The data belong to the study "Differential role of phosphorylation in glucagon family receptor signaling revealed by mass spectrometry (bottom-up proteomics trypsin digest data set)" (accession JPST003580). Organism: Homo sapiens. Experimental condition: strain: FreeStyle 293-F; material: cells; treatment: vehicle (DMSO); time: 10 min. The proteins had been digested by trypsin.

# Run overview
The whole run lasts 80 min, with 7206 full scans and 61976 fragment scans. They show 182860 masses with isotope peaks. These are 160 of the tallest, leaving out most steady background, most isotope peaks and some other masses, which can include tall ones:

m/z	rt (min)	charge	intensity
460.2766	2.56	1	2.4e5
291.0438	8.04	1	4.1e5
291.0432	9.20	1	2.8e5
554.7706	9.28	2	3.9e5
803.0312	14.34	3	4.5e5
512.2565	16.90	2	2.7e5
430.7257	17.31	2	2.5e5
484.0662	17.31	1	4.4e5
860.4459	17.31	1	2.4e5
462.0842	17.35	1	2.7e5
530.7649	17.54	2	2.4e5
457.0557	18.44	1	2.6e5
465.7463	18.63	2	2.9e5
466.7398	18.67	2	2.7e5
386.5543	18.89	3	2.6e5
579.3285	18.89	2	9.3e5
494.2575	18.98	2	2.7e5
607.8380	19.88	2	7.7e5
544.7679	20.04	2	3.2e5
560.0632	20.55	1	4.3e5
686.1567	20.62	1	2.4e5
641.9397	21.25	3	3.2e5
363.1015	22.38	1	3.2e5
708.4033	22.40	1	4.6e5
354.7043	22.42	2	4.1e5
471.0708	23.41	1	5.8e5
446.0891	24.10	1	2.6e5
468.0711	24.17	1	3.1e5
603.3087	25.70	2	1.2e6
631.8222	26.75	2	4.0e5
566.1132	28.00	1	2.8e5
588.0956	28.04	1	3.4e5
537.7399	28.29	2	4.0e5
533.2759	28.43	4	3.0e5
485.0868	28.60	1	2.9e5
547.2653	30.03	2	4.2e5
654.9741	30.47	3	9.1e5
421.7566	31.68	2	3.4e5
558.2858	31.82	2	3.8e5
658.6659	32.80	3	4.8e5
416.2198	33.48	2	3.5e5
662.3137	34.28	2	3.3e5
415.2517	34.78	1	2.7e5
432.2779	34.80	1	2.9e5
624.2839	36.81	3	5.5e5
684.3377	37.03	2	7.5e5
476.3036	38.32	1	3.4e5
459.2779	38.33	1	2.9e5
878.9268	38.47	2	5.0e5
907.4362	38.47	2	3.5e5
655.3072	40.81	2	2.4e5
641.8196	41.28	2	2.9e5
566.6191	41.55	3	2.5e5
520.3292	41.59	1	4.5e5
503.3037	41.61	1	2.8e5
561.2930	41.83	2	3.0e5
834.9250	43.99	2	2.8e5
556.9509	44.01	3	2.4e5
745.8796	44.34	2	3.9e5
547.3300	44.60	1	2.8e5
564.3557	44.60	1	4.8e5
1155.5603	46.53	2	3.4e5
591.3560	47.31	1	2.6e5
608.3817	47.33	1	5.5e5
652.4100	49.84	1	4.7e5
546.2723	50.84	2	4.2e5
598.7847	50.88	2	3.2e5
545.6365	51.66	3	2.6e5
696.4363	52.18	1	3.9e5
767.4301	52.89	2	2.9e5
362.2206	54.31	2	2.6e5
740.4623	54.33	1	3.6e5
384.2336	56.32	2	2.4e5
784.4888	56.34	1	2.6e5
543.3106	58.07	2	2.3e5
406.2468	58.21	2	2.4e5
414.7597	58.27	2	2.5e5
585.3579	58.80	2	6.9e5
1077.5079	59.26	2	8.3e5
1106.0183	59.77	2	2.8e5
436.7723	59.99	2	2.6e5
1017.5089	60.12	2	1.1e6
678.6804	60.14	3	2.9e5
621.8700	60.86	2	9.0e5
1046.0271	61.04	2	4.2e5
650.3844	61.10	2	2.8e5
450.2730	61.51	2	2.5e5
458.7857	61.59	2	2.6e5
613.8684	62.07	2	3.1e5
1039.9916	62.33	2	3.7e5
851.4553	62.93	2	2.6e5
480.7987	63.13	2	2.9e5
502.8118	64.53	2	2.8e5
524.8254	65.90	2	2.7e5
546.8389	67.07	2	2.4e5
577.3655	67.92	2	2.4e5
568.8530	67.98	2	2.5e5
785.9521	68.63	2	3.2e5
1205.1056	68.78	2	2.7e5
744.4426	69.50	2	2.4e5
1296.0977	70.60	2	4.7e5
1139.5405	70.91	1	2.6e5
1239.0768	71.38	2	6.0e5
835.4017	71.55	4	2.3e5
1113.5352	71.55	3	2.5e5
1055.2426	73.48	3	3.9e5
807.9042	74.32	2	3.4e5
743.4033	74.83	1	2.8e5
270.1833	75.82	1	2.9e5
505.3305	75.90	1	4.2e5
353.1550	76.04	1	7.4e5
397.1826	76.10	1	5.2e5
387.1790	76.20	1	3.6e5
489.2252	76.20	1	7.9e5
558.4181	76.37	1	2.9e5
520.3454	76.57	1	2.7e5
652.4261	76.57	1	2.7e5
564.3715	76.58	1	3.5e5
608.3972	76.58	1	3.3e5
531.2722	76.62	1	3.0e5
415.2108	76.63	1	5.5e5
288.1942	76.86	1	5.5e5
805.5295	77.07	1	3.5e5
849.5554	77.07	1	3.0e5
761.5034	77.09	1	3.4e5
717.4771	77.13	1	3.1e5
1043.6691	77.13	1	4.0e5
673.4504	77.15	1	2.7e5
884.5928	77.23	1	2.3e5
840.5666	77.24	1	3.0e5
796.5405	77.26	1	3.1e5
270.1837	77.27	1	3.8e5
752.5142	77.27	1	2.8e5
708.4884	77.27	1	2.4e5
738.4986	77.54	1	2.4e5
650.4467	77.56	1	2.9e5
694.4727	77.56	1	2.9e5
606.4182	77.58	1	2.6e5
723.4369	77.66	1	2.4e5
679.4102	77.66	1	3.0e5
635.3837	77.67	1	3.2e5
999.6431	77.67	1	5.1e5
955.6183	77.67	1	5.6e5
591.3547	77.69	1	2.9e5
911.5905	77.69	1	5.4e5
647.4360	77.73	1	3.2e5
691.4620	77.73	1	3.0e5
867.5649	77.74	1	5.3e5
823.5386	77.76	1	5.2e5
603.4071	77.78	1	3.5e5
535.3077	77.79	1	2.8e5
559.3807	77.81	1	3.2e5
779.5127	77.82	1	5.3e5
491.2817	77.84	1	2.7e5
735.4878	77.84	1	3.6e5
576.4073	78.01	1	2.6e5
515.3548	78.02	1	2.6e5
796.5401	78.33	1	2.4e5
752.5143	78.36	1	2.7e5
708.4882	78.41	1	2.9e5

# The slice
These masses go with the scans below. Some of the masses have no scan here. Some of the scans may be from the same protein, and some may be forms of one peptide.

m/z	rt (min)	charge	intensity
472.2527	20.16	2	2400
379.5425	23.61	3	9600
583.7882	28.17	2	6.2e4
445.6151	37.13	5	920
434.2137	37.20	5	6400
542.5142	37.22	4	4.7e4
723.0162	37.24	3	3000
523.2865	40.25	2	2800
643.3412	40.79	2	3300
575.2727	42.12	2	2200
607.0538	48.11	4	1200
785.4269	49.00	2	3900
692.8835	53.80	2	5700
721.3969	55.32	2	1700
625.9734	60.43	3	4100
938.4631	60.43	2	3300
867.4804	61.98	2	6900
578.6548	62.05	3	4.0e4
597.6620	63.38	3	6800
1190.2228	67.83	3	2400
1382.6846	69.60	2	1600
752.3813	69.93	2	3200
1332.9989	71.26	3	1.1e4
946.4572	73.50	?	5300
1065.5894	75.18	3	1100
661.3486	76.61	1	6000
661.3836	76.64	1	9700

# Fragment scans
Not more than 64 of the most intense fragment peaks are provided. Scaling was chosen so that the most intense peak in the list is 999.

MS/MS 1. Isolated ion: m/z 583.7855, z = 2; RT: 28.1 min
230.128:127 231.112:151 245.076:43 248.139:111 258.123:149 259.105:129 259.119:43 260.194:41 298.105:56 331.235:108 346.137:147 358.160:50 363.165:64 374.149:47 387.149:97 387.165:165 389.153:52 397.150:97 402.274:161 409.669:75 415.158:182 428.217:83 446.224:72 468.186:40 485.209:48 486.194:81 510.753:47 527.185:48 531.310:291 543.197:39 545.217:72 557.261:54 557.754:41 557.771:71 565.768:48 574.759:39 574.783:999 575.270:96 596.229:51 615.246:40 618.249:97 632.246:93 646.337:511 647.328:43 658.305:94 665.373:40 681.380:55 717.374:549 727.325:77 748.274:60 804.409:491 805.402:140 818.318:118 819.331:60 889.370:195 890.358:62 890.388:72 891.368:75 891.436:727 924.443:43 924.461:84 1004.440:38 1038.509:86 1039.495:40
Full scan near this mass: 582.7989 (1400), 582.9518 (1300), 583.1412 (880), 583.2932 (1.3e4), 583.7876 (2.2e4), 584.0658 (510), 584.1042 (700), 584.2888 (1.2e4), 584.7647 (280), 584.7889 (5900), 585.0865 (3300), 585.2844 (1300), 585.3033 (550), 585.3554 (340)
Peak assignments: 245.076 internal-DE, 248.139 a2, 258.123 b2-H2O, 259.105 b2-NH3, 260.194 y2, 331.235 y3, 346.137 b3-NH3, 363.165 b3, 387.149 internal-ADEA, 402.274 y4, 446.224 y9 2+, 510.753 y10-H2O 2+, 531.310 y5, 574.783 prec-H2O 2+, 575.270 prec-NH3 2+, 618.249 b6-H2O, 646.337 y6, 717.374 y7, 748.274 b7-NH3, 804.409 y8, 818.318 b8-H2O, 889.370 b9-H2O, 890.358 b9-NH3, 891.436 y9, 1038.509 y10
Shortlist: {"QFSSADEAALK": "99%"}
Source protein: Methylcrotonoyl-CoA carboxylase beta chain, mitochondrial (MCCC2, Q9HCC0)

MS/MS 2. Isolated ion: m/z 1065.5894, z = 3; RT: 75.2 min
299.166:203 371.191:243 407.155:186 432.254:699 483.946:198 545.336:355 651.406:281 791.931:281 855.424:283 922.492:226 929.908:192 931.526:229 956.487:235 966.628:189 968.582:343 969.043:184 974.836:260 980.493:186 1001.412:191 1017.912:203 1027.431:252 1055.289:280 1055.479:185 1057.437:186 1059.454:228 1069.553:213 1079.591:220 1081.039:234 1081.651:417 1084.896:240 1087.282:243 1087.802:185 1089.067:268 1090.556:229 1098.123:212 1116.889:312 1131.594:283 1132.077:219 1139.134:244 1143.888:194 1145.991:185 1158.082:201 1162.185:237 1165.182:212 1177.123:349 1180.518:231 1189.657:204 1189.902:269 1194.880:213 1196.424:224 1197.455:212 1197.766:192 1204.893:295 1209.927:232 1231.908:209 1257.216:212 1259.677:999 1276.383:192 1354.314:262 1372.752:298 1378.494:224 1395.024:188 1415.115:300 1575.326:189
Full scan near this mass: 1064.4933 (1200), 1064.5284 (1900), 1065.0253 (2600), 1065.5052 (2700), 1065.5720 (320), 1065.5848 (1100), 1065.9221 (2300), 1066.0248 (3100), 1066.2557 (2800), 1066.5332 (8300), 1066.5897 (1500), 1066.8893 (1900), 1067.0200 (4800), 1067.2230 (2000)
Peak assignments: 371.191 internal-QEL, 432.254 y4, 545.336 y5, 931.526 y8, 968.582 b8, 1081.651 b9, 1131.594 y10, 1259.677 y12, 1372.752 y13
Shortlist: {"LLEILC[+57.0215]LLLNEQELQLGAAEC[+57.0215]LLIAVSR": "90%"}
Source protein: Exportin-5 (XPO5, Q9HAV4)

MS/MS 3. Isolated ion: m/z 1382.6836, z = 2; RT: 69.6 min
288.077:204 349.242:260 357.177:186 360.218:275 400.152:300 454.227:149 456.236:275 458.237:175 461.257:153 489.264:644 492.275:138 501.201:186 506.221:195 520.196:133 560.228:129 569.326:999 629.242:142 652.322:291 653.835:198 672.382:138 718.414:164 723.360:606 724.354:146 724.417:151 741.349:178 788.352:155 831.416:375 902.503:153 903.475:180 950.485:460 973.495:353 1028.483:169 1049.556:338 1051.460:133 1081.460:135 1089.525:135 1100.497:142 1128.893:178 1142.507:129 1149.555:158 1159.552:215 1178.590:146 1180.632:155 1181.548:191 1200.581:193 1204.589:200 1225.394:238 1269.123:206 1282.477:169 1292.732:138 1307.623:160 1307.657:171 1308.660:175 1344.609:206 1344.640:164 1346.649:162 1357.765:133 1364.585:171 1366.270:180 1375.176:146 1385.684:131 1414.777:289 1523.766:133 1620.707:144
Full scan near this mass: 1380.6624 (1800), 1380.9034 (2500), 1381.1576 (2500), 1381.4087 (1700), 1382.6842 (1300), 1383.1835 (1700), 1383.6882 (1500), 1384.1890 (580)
Peak assignments: 357.177 b3, 360.218 y3, 456.236 b4, 489.264 y4, 506.221 internal-YENV, 569.326 b5, 652.322 y5, 723.360 y6, 831.416 b7, 950.485 y8, 973.495 b9, 1049.556 y9, 1089.525 y20-H2O 2+, 1159.552 b11, 1178.590 y10, 1204.589 y22 2+, 1269.123 y23 2+, 1307.657 y11, 1308.660 y11 isotope, 1344.640 b13
Shortlist: {"[+57.0215]-VAEVLFDAADANAIEEVNLAYENVK": "75%"}
Source protein: Cytoplasmic dynein 1 heavy chain 1 (DYNC1H1, Q14204), if the peptide is right

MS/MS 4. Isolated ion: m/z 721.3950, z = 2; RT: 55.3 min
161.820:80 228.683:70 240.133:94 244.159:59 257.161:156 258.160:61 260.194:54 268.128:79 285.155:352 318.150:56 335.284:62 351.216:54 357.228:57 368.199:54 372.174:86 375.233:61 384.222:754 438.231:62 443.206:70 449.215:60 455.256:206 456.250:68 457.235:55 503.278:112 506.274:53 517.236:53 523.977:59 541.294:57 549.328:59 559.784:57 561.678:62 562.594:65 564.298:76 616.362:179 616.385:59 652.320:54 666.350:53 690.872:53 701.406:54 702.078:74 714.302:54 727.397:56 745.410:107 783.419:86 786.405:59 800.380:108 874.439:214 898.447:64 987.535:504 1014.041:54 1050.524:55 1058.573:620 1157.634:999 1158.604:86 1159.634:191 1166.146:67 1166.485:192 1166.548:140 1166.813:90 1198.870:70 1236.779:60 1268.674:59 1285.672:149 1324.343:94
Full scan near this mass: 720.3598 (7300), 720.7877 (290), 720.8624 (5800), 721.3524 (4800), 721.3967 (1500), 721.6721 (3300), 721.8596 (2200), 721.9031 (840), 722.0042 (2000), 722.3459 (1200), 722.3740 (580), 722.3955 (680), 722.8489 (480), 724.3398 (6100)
Peak assignments: 257.161 a2, 260.194 y2, 268.128 b2-NH3, 285.155 b2, 372.174 internal-LEE, 384.222 b3, 438.231 b4-NH3, 455.256 b4, 503.278 y4, 616.362 y5, 727.397 y6-H2O, 745.410 y6, 874.439 y7, 987.535 y8, 1050.524 b9-NH3, 1058.573 y9, 1157.634 y10, 1268.674 y11-NH3, 1285.672 y11
Shortlist: {"[+57.0215]-VQVALEELQDLK": "70%"}
Source protein: Cytoplasmic dynein 1 heavy chain 1 (DYNC1H1, Q14204), if the peptide is right

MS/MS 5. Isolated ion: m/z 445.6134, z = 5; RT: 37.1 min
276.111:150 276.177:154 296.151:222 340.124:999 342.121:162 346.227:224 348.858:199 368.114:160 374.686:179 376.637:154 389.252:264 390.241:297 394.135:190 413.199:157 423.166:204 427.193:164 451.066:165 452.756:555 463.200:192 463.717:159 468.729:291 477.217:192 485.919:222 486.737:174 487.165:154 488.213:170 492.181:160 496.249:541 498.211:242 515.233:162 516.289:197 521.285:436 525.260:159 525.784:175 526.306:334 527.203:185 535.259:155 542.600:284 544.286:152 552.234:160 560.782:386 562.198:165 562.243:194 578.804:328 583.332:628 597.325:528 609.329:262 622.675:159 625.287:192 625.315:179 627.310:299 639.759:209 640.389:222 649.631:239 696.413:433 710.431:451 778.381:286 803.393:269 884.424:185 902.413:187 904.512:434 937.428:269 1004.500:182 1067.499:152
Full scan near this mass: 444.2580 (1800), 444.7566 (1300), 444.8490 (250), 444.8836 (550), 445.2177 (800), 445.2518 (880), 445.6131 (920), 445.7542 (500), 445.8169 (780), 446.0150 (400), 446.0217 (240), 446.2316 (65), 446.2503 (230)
Peak assignments: 340.124 internal-SDH, 389.252 y3, 452.756 y7 2+, 485.919 y12 3+, 521.285 y8 2+, 578.804 y9 2+, 583.332 y4, 627.310 y10-H2O 2+, 696.413 y5, 904.512 y7
Shortlist: {"SGVSDHWALDDHHALH[+57.0215]LTR": "30%", "SGVSDHWALDDHH[+57.0215]ALHLTR": "5%"}
Source protein: Methylcrotonoyl-CoA carboxylase beta chain, mitochondrial (MCCC2, Q9HCC0), if the peptide is right

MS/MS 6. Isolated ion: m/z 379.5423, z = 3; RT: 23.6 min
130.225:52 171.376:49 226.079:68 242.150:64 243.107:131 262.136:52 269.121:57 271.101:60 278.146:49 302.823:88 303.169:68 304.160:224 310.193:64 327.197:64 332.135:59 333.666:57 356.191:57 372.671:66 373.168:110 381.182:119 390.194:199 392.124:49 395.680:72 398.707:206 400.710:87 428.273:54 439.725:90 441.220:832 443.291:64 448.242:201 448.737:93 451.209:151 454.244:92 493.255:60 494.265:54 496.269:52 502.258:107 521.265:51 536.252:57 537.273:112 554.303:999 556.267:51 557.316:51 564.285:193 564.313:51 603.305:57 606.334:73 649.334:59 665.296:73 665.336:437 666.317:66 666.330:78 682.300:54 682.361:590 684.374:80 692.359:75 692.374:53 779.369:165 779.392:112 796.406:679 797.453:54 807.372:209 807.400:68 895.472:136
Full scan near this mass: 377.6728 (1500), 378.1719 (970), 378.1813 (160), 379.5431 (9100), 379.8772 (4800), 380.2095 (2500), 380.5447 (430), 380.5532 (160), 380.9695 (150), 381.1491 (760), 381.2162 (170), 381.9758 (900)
Peak assignments: 242.150 b2, 243.107 internal-NQ, 304.160 y2, 356.191 internal-NQL, 390.194 y6-NH3 2+, 398.707 y6 2+, 439.725 y7-NH3 2+, 441.220 y3, 448.242 y7 2+, 493.255 internal-NQLH, 496.269 y8-NH3 2+, 537.273 y4-NH3, 554.303 y4, 665.336 y5-NH3, 682.361 y5, 796.406 y6, 895.472 y7
Shortlist: {"[+57.0215]-ALVNQLHER": "70%"}
Source protein: Methylcrotonoyl-CoA carboxylase beta chain, mitochondrial (MCCC2, Q9HCC0), if the peptide is right

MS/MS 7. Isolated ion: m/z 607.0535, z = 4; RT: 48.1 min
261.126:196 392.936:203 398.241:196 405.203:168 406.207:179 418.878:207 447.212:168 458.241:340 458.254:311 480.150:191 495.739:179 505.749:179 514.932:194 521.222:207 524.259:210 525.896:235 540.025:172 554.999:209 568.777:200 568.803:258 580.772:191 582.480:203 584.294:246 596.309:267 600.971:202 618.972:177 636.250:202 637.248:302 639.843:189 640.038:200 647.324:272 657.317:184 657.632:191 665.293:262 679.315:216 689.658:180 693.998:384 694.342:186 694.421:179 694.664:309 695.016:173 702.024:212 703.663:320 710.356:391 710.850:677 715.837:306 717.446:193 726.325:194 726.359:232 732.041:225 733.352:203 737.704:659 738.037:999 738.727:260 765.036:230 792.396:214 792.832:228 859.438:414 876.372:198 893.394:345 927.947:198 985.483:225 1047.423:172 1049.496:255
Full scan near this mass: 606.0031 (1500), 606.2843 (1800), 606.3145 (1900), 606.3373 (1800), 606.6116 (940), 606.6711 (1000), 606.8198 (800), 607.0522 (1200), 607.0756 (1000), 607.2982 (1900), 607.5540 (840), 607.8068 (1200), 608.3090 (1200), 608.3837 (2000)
Peak assignments: 447.212 b8 2+, 458.241 y7 2+, 524.259 internal-EHRT, 596.309 y9 2+, 618.972 y15 3+, 657.317 y16 3+, 710.356 y11 2+, 737.704 y18 3+, 738.037 y18 3+ isotope, 859.438 y14 2+, 876.372 b8-NH3, 893.394 b8, 985.483 y16 2+, 1049.496 y17 2+
Shortlist: {"DVLQDHNAILDFEHRTC[+57.0215]TLK": "80%"}
Source protein: Retroviral-like aspartic protease 1 (ASPRV1, Q53RT3), if the peptide is right

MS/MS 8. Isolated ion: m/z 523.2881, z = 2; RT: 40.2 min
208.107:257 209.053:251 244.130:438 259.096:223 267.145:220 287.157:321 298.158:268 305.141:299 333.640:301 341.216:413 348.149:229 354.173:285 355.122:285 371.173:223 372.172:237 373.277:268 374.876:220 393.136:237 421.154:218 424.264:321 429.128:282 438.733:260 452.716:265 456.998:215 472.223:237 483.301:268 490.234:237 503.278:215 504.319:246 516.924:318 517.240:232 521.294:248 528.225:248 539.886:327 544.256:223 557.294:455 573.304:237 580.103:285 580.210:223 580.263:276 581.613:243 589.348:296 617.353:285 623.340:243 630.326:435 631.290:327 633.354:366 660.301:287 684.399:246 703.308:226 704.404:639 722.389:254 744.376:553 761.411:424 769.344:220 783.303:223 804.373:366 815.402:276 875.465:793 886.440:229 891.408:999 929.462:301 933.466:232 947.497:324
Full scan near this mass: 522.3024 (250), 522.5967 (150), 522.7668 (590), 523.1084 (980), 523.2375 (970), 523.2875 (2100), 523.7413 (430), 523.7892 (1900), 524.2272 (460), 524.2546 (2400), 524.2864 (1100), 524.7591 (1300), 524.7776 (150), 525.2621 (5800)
Peak assignments: 267.145 b3-H2O, 373.277 y3, 504.319 y4, 633.354 y5, 704.404 y6, 744.376 y7-NH3, 761.411 y7, 875.465 y8, 929.462 y9-NH3
Shortlist: {"VANGAEMKIL": "99%"}
Source protein: Retroviral-like aspartic protease 1 (ASPRV1, Q53RT3)

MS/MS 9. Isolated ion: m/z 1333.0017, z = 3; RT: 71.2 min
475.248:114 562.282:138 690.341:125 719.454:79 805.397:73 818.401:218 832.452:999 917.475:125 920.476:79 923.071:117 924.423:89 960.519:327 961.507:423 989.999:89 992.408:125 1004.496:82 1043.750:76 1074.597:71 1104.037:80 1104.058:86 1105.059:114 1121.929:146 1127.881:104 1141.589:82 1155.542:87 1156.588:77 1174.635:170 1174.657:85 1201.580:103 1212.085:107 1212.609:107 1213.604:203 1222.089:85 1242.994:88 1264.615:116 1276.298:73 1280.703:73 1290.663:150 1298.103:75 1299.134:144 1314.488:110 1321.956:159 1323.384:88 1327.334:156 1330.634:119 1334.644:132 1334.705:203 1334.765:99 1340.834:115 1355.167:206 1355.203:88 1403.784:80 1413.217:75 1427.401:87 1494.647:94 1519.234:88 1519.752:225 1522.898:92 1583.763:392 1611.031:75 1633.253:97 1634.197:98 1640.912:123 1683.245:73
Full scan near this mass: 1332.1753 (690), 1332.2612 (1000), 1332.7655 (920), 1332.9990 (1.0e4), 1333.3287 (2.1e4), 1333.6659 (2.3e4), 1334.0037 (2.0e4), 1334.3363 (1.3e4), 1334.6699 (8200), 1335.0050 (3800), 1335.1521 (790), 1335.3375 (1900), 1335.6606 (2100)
Peak assignments: 475.248 b4, 562.282 b5, 690.341 b7, 818.401 b8, 832.452 y7, 917.475 b9, 960.519 y8, 989.999 b18 2+, 1004.496 b10, 1104.058 b20 2+, 1174.657 y10, 1212.085 b22 2+, 1298.103 b24 2+, 1327.334 prec-NH3 3+, 1519.234 b28 2+
Shortlist: {"FLVDSGAQVSVVHPNLWEEVTDGDLDTLQPFENVVK": "90%"}
Source protein: Retroviral-like aspartic protease 1 (ASPRV1, Q53RT3)

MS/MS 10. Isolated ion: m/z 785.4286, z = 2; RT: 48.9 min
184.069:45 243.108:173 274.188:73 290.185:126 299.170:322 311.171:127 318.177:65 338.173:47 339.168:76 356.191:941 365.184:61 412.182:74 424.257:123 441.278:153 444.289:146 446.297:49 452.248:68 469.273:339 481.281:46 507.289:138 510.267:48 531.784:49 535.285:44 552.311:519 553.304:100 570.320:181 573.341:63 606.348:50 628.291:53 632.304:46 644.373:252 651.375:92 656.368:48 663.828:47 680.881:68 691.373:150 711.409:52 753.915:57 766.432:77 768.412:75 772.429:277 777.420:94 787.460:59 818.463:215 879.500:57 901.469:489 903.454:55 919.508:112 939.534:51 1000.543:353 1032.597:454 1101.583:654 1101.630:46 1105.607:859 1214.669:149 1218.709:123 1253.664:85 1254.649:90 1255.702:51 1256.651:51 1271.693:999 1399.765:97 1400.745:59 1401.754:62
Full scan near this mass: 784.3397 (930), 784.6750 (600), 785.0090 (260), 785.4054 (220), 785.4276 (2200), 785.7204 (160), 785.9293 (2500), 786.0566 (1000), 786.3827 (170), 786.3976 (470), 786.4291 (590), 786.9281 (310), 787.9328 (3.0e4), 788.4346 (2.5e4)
Peak assignments: 274.188 y2, 299.170 b2, 339.168 b3-NH3, 356.191 b3, 441.278 a4, 444.289 y4, 452.248 b4-NH3, 469.273 b4, 552.311 b5-H2O, 553.304 b5-NH3, 570.320 b5, 573.341 y5, 644.373 y6, 651.375 b6-H2O, 691.373 y13-H2O 2+, 772.429 y7, 901.469 y8, 1000.543 y9, 1101.583 y10, 1214.669 y11, 1253.664 y12-H2O, 1254.649 y12-NH3, 1271.693 y12, 1399.765 y13
Shortlist: {"[+57.0215]-IQGLTVEQAEAVVR": "85%"}
Source protein: Cytoplasmic dynein 1 heavy chain 1 (DYNC1H1, Q14204)

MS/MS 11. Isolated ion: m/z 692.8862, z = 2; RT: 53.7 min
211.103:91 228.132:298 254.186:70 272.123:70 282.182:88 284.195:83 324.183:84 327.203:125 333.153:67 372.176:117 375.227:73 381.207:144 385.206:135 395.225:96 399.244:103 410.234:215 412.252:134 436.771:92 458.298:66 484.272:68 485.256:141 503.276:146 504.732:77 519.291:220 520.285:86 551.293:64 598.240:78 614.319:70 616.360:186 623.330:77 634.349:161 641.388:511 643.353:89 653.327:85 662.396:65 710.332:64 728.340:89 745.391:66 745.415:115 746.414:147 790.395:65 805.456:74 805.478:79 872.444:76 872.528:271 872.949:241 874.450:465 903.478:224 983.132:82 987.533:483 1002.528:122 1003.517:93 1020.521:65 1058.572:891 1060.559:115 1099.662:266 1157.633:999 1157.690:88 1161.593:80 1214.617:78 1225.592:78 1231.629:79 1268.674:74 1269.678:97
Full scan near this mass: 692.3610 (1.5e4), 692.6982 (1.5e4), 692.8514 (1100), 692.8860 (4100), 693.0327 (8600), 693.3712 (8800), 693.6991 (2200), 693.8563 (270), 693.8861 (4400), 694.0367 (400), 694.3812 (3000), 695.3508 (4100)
Peak assignments: 228.132 b2, 284.195 internal-VAL, 327.203 b3, 372.176 internal-LEE, 375.227 y3, 381.207 b4-NH3, 412.252 internal-QVAL, 485.256 internal-LEEL, 503.276 y4, 616.360 y5, 623.330 b6-NH3, 634.349 y11-H2O 2+, 643.353 y11 2+, 745.415 y6, 874.450 y7, 987.533 y8, 1058.572 y9, 1157.633 y10, 1268.674 y11-NH3, 1269.678 y11-NH3 isotope
Shortlist: {"VQVALEELQDLK": "99%"}
Source protein: Cytoplasmic dynein 1 heavy chain 1 (DYNC1H1, Q14204)

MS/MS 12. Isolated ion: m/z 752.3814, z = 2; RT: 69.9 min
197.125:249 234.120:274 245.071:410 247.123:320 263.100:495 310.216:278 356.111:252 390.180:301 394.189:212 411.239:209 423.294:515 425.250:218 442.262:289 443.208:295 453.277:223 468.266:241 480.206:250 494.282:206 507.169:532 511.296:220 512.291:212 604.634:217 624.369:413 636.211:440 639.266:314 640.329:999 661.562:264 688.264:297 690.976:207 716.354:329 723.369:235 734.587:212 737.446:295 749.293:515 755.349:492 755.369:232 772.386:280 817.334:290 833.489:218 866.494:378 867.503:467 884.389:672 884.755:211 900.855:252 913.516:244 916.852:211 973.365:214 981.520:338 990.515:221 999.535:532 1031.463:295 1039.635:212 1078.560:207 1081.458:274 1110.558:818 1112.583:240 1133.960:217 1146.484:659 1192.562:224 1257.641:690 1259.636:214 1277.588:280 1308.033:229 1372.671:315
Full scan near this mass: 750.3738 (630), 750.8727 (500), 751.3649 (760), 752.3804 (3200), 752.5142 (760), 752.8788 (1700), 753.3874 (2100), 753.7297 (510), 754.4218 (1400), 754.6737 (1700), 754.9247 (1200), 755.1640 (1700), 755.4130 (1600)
Peak assignments: 247.123 y2, 394.189 y3, 423.294 b4, 507.169 internal-DEFD, 624.369 b7, 737.446 b8, 749.293 y6-H2O, 866.494 b9, 981.520 b10, 1081.458 y10, 1110.558 b11, 1257.641 b12, 1277.588 y12, 1372.671 b13
Shortlist: {"LLPVGGSLEDEFDL": "99%"}
Source protein: Retroviral-like aspartic protease 1 (ASPRV1, Q53RT3)

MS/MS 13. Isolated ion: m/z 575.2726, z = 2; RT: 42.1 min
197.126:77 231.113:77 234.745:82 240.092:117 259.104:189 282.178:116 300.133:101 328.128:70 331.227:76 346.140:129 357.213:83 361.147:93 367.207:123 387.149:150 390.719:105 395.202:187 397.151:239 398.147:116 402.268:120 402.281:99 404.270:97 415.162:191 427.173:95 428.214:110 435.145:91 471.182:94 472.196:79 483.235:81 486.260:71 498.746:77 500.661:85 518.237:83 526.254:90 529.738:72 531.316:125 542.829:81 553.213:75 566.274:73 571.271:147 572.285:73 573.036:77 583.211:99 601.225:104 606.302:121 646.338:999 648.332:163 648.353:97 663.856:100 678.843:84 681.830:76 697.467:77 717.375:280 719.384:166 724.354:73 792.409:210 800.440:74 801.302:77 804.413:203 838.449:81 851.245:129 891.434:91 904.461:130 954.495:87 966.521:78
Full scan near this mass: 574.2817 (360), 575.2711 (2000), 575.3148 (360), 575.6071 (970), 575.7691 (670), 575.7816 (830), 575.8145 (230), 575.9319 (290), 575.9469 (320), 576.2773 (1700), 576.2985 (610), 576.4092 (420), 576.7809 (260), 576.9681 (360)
Relative to scan 1, the neutral mass is about 17.03 Da lighter. The peaks in common include scan 1's y4, y5, y6, y7, y8 and y9. Moved by the same mass: scan 1's b3 to 346.140.
Peak assignments: 231.113 a2, 259.104 b2, 328.128 b3-H2O, 346.140 b3, 387.149 internal-ADEA, 402.268 y4, 415.162 b4-H2O, 531.316 y5, 566.274 prec-H2O 2+, 601.225 b6-H2O, 646.338 y6, 717.375 y7, 801.302 b8-H2O, 804.413 y8, 891.434 y9
Shortlist: {"[-17.0265]-QFSSADEAALK": "99%"}
Source protein: Methylcrotonoyl-CoA carboxylase beta chain, mitochondrial (MCCC2, Q9HCC0)

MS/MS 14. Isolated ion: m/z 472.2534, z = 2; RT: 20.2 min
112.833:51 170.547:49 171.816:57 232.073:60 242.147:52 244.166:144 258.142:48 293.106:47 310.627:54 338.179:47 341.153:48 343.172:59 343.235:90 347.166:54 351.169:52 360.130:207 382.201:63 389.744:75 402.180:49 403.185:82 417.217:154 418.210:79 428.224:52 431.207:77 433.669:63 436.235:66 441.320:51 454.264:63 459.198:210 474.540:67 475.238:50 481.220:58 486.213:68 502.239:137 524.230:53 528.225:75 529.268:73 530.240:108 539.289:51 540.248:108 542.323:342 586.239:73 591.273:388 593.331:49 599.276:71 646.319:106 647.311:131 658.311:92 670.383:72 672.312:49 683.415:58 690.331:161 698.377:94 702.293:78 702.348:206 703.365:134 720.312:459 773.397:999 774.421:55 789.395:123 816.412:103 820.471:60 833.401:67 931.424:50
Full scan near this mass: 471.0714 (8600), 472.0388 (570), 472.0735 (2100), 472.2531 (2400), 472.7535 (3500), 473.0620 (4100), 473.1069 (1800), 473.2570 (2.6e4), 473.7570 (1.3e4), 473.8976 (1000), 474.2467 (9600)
Peak assignments: 242.147 b3, 244.166 y2, 343.172 y6-NH3 2+, 343.235 y3, 360.130 internal-C[+57.0215]AQ, 402.180 b4, 428.224 y8-NH3 2+, 454.264 y4-NH3, 459.198 internal-C[+57.0215]AQV, 542.323 y5, 702.348 y6, 773.397 y7
Shortlist: {"AVAC[+57.0215]AQVPK": "95%"}
Source protein: Methylcrotonoyl-CoA carboxylase beta chain, mitochondrial (MCCC2, Q9HCC0)

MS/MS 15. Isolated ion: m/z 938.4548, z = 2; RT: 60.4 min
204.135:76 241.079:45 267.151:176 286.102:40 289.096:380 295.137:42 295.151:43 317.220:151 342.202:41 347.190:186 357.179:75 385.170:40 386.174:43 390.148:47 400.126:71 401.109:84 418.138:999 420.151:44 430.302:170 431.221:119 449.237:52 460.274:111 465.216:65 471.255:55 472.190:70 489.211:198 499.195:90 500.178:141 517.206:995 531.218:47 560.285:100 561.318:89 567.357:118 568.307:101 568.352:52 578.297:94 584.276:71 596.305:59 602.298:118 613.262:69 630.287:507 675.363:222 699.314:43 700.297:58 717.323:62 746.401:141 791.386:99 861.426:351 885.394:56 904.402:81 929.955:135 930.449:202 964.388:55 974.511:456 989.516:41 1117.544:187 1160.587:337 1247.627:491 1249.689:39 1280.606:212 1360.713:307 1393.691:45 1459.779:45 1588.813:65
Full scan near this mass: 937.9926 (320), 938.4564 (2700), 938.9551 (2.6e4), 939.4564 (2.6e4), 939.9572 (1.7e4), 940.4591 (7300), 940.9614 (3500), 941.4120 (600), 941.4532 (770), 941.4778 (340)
Peak assignments: 204.135 y2, 267.151 a2, 317.220 y3, 430.302 y4, 465.216 b4-H2O, 567.357 y5, 578.297 b5-H2O, 596.305 b5, 791.386 y13 2+, 929.955 prec-NH3 2+, 930.449 prec-NH3 2+ isotope, 1117.544 y9, 1280.606 y10, 1393.691 y11
Shortlist: {"FFSTLYENC[+57.0215]FHILGK": "99%"}
Source protein: Exportin-5 (XPO5, Q9HAV4)

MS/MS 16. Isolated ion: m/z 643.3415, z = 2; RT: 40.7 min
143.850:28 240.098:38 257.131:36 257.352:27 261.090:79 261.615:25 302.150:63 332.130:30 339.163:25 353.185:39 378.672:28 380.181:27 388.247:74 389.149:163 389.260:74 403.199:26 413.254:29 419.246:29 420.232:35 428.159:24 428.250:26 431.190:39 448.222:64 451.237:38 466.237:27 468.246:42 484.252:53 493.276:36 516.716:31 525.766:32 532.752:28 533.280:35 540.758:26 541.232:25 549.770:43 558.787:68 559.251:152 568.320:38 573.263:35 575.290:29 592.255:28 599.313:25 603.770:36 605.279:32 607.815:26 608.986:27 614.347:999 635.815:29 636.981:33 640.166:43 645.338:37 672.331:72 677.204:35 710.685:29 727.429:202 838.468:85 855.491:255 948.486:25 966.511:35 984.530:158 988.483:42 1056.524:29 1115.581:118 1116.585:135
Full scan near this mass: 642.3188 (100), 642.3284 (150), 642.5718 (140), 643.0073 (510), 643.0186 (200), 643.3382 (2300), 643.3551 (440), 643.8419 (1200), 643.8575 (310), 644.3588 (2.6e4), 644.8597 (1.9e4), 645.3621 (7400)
Peak assignments: 261.090 internal-ME, 302.150 b3, 388.247 y3, 389.149 internal-MEQ, 403.199 a4, 419.246 y7-H2O 2+, 428.250 y7 2+, 431.190 b4, 468.246 internal-EQIP, 484.252 y8-NH3 2+, 541.232 b5-H2O, 549.770 y9-NH3 2+, 559.251 b5, 599.313 y10-NH3 2+, 607.815 y10 2+, 614.347 y5, 672.331 b6, 727.429 y6, 838.468 y7-NH3, 855.491 y7, 966.511 y8-H2O, 984.530 y8, 1115.581 y9, 1116.585 y9 isotope
Shortlist: {"AVMEQIPEIQK": "99%"}
Source protein: Exportin-5 (XPO5, Q9HAV4)

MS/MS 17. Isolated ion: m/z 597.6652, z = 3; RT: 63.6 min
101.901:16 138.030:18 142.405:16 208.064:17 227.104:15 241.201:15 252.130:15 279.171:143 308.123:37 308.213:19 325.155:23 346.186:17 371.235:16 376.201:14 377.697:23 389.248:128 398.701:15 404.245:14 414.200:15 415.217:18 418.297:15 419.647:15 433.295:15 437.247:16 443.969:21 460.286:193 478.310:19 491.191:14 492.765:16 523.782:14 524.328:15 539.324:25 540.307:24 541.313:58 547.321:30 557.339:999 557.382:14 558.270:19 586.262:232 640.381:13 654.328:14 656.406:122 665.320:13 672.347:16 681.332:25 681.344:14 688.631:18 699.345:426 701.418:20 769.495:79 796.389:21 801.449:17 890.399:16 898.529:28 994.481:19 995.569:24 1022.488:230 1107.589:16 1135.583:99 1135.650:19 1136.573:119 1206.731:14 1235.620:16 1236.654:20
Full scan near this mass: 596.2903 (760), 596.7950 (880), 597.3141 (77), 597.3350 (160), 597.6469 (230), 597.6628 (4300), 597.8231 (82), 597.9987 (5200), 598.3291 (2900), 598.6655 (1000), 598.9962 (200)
Peak assignments: 227.104 internal-PE, 279.171 y5 2+, 308.123 a2, 371.235 y3-H2O, 389.248 y3, 398.701 b6 2+, 460.286 y4, 539.324 y5-H2O, 540.307 y5-NH3, 557.339 y5, 586.262 b4, 656.406 y6, 681.332 b5-H2O, 699.345 b5, 769.495 y7, 796.389 b6, 801.449 y14-NH3 2+, 898.529 y8, 995.569 y9, 1022.488 b8, 1135.583 b9
Shortlist: {"[+57.0215]-DYLHLPPEIVPATLR": "55%", "DYLH[+57.0215]LPPEIVPATLR": "15%"}
Source protein: Small ribosomal subunit protein eS10 (RPS10, P46783), if the peptide is right

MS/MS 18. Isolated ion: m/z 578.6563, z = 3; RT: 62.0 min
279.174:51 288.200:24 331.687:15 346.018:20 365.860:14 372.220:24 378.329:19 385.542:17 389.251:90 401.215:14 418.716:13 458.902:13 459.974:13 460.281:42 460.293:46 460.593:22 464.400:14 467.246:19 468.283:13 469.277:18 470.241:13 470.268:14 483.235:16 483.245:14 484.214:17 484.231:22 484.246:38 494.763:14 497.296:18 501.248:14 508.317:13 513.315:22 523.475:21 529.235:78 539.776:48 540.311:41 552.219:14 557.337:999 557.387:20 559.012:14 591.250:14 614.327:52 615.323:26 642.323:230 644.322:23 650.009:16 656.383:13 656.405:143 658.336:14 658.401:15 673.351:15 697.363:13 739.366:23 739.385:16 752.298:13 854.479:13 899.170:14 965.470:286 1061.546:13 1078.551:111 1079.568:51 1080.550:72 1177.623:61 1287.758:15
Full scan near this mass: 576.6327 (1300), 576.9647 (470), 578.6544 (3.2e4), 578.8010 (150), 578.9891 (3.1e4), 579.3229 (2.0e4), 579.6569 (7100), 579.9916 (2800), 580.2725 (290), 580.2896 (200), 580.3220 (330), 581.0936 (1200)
Peak assignments: 279.174 y5 2+, 288.200 y2, 372.220 y3-NH3, 389.251 y3, 418.716 b7 2+, 460.293 y4, 483.235 b8 2+, 529.235 b4, 539.776 b9 2+, 540.311 y5-NH3, 557.337 y5, 614.327 a5, 642.323 b5, 656.405 y6, 673.351 b12 2+, 739.385 b6, 965.470 b8, 1078.551 b9, 1177.623 b10
Shortlist: {"DYLHLPPEIVPATLR": "99%"}
Source protein: Small ribosomal subunit protein eS10 (RPS10, P46783)

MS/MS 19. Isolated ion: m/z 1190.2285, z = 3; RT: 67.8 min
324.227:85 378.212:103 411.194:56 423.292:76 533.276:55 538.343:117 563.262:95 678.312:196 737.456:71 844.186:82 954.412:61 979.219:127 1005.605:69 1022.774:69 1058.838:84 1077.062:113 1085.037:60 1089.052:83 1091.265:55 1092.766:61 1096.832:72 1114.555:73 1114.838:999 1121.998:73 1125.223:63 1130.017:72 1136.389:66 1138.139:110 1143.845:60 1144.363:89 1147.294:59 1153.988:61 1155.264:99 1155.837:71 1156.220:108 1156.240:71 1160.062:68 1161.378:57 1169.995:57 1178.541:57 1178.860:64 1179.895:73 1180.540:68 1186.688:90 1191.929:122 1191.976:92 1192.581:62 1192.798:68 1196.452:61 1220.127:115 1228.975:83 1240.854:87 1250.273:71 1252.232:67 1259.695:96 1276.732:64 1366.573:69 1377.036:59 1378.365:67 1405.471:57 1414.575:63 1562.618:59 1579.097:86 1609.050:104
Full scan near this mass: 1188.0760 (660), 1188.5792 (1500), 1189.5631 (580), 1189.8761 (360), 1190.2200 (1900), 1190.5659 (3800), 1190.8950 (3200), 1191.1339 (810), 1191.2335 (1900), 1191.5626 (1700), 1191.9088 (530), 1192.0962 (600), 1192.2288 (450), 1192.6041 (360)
Peak assignments: 324.227 b3, 423.292 b4, 678.312 y12 2+, 737.456 b8, 1114.838 y30 3+
Shortlist: {"LLPVGGSLEDEFDLELIEEDPSSEEGRQELSH": "60%"}
Source protein: Retroviral-like aspartic protease 1 (ASPRV1, Q53RT3), if the peptide is right

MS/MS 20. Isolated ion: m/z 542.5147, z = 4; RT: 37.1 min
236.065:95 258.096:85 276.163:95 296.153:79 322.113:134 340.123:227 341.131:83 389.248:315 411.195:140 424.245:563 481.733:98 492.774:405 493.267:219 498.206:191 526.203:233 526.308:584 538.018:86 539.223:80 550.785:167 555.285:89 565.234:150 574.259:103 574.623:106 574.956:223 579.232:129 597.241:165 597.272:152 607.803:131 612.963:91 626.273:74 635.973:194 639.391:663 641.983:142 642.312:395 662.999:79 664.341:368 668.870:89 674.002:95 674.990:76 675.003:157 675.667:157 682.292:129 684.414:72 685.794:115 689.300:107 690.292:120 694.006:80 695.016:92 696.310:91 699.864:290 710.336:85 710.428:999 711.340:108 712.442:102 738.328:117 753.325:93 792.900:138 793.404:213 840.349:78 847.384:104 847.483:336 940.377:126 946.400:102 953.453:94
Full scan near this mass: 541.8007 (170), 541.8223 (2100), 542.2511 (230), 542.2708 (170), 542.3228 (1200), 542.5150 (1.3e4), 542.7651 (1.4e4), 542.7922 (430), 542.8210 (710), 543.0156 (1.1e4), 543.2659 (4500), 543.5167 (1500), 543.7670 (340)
Peak assignments: 276.163 y2, 322.113 internal-SDH-H2O, 340.123 internal-SDH, 389.248 y3, 424.245 y7 2+, 481.733 y16 4+, 492.774 y8 2+, 526.203 internal-SDHW, 526.308 y4, 538.018 prec-H2O 4+, 565.234 b6-H2O, 574.623 y14 3+, 607.803 y10 2+, 612.963 y15 3+, 639.391 y5, 641.983 y16 3+, 664.341 y11 2+, 675.003 y17 3+, 694.006 y18 3+, 699.864 y12 2+, 710.428 y6, 792.900 y13 2+, 793.404 y13 2+ isotope, 840.349 b8, 847.483 y7, 953.453 b9
Shortlist: {"SGVSDHWALDDHHALHLTR": "99%"}
Source protein: Methylcrotonoyl-CoA carboxylase beta chain, mitochondrial (MCCC2, Q9HCC0)

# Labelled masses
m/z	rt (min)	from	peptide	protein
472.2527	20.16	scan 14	AVAC[+57.0215]AQVPK	MCCC2
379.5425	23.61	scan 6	[+57.0215]-ALVNQLHER (uncertain)	MCCC2, if the peptide is right
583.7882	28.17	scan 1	QFSSADEAALK	MCCC2
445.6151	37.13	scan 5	SGVSDHWALDDHHALH[+57.0215]LTR (only a guess)	MCCC2, if the peptide is right
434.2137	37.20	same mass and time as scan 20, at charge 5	SGVSDHWALDDHHALHLTR	MCCC2
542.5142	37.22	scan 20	SGVSDHWALDDHHALHLTR	MCCC2
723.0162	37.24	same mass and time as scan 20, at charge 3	SGVSDHWALDDHHALHLTR	MCCC2
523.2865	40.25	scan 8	VANGAEMKIL	ASPRV1
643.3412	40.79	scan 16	AVMEQIPEIQK	XPO5
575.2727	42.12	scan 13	[-17.0265]-QFSSADEAALK	MCCC2
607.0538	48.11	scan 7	DVLQDHNAILDFEHRTC[+57.0215]TLK (uncertain)	ASPRV1, if the peptide is right
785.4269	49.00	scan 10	[+57.0215]-IQGLTVEQAEAVVR	DYNC1H1
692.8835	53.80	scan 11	VQVALEELQDLK	DYNC1H1
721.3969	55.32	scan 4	[+57.0215]-VQVALEELQDLK (uncertain)	DYNC1H1, if the peptide is right
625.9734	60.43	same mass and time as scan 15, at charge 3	FFSTLYENC[+57.0215]FHILGK	XPO5
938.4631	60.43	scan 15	FFSTLYENC[+57.0215]FHILGK	XPO5
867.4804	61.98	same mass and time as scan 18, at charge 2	DYLHLPPEIVPATLR	RPS10
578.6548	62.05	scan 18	DYLHLPPEIVPATLR	RPS10
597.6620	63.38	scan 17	[+57.0215]-DYLHLPPEIVPATLR (uncertain)	RPS10, if the peptide is right
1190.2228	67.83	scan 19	LLPVGGSLEDEFDLELIEEDPSSEEGRQELSH (uncertain)	ASPRV1, if the peptide is right
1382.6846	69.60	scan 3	[+57.0215]-VAEVLFDAADANAIEEVNLAYENVK (uncertain)	DYNC1H1, if the peptide is right
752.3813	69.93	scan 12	LLPVGGSLEDEFDL	ASPRV1
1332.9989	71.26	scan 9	FLVDSGAQVSVVHPNLWEEVTDGDLDTLQPFENVVK	ASPRV1
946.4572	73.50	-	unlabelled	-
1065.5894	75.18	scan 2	LLEILC[+57.0215]LLLNEQELQLGAAEC[+57.0215]LLIAVSR	XPO5
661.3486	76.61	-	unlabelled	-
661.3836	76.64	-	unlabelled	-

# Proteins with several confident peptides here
- Scans 1, 13, 14 and 20: 3 peptides of Methylcrotonoyl-CoA carboxylase beta chain, mitochondrial (MCCC2, Q9HCC0). These scans cover residues 270-288, 428-436 and 496-506 of its 563 residues. Scans 5 and 6 may belong here too.
- Scans 2, 15 and 16: 3 peptides of Exportin-5 (XPO5, Q9HAV4). These scans cover residues 250-277, 839-853 and 1113-1123 of its 1204 residues.
- Scans 8, 9 and 12: 3 peptides of Retroviral-like aspartic protease 1 (ASPRV1, Q53RT3). These scans cover residues 209-254 and 312-325 of its 343 residues. Scans 7 and 19 may belong here too.
- Scans 10 and 11: 2 peptides of Cytoplasmic dynein 1 heavy chain 1 (DYNC1H1, Q14204). These scans cover residues 1319-1330 and 3924-3937 of its 4646 residues. Scans 3 and 4 may belong here too.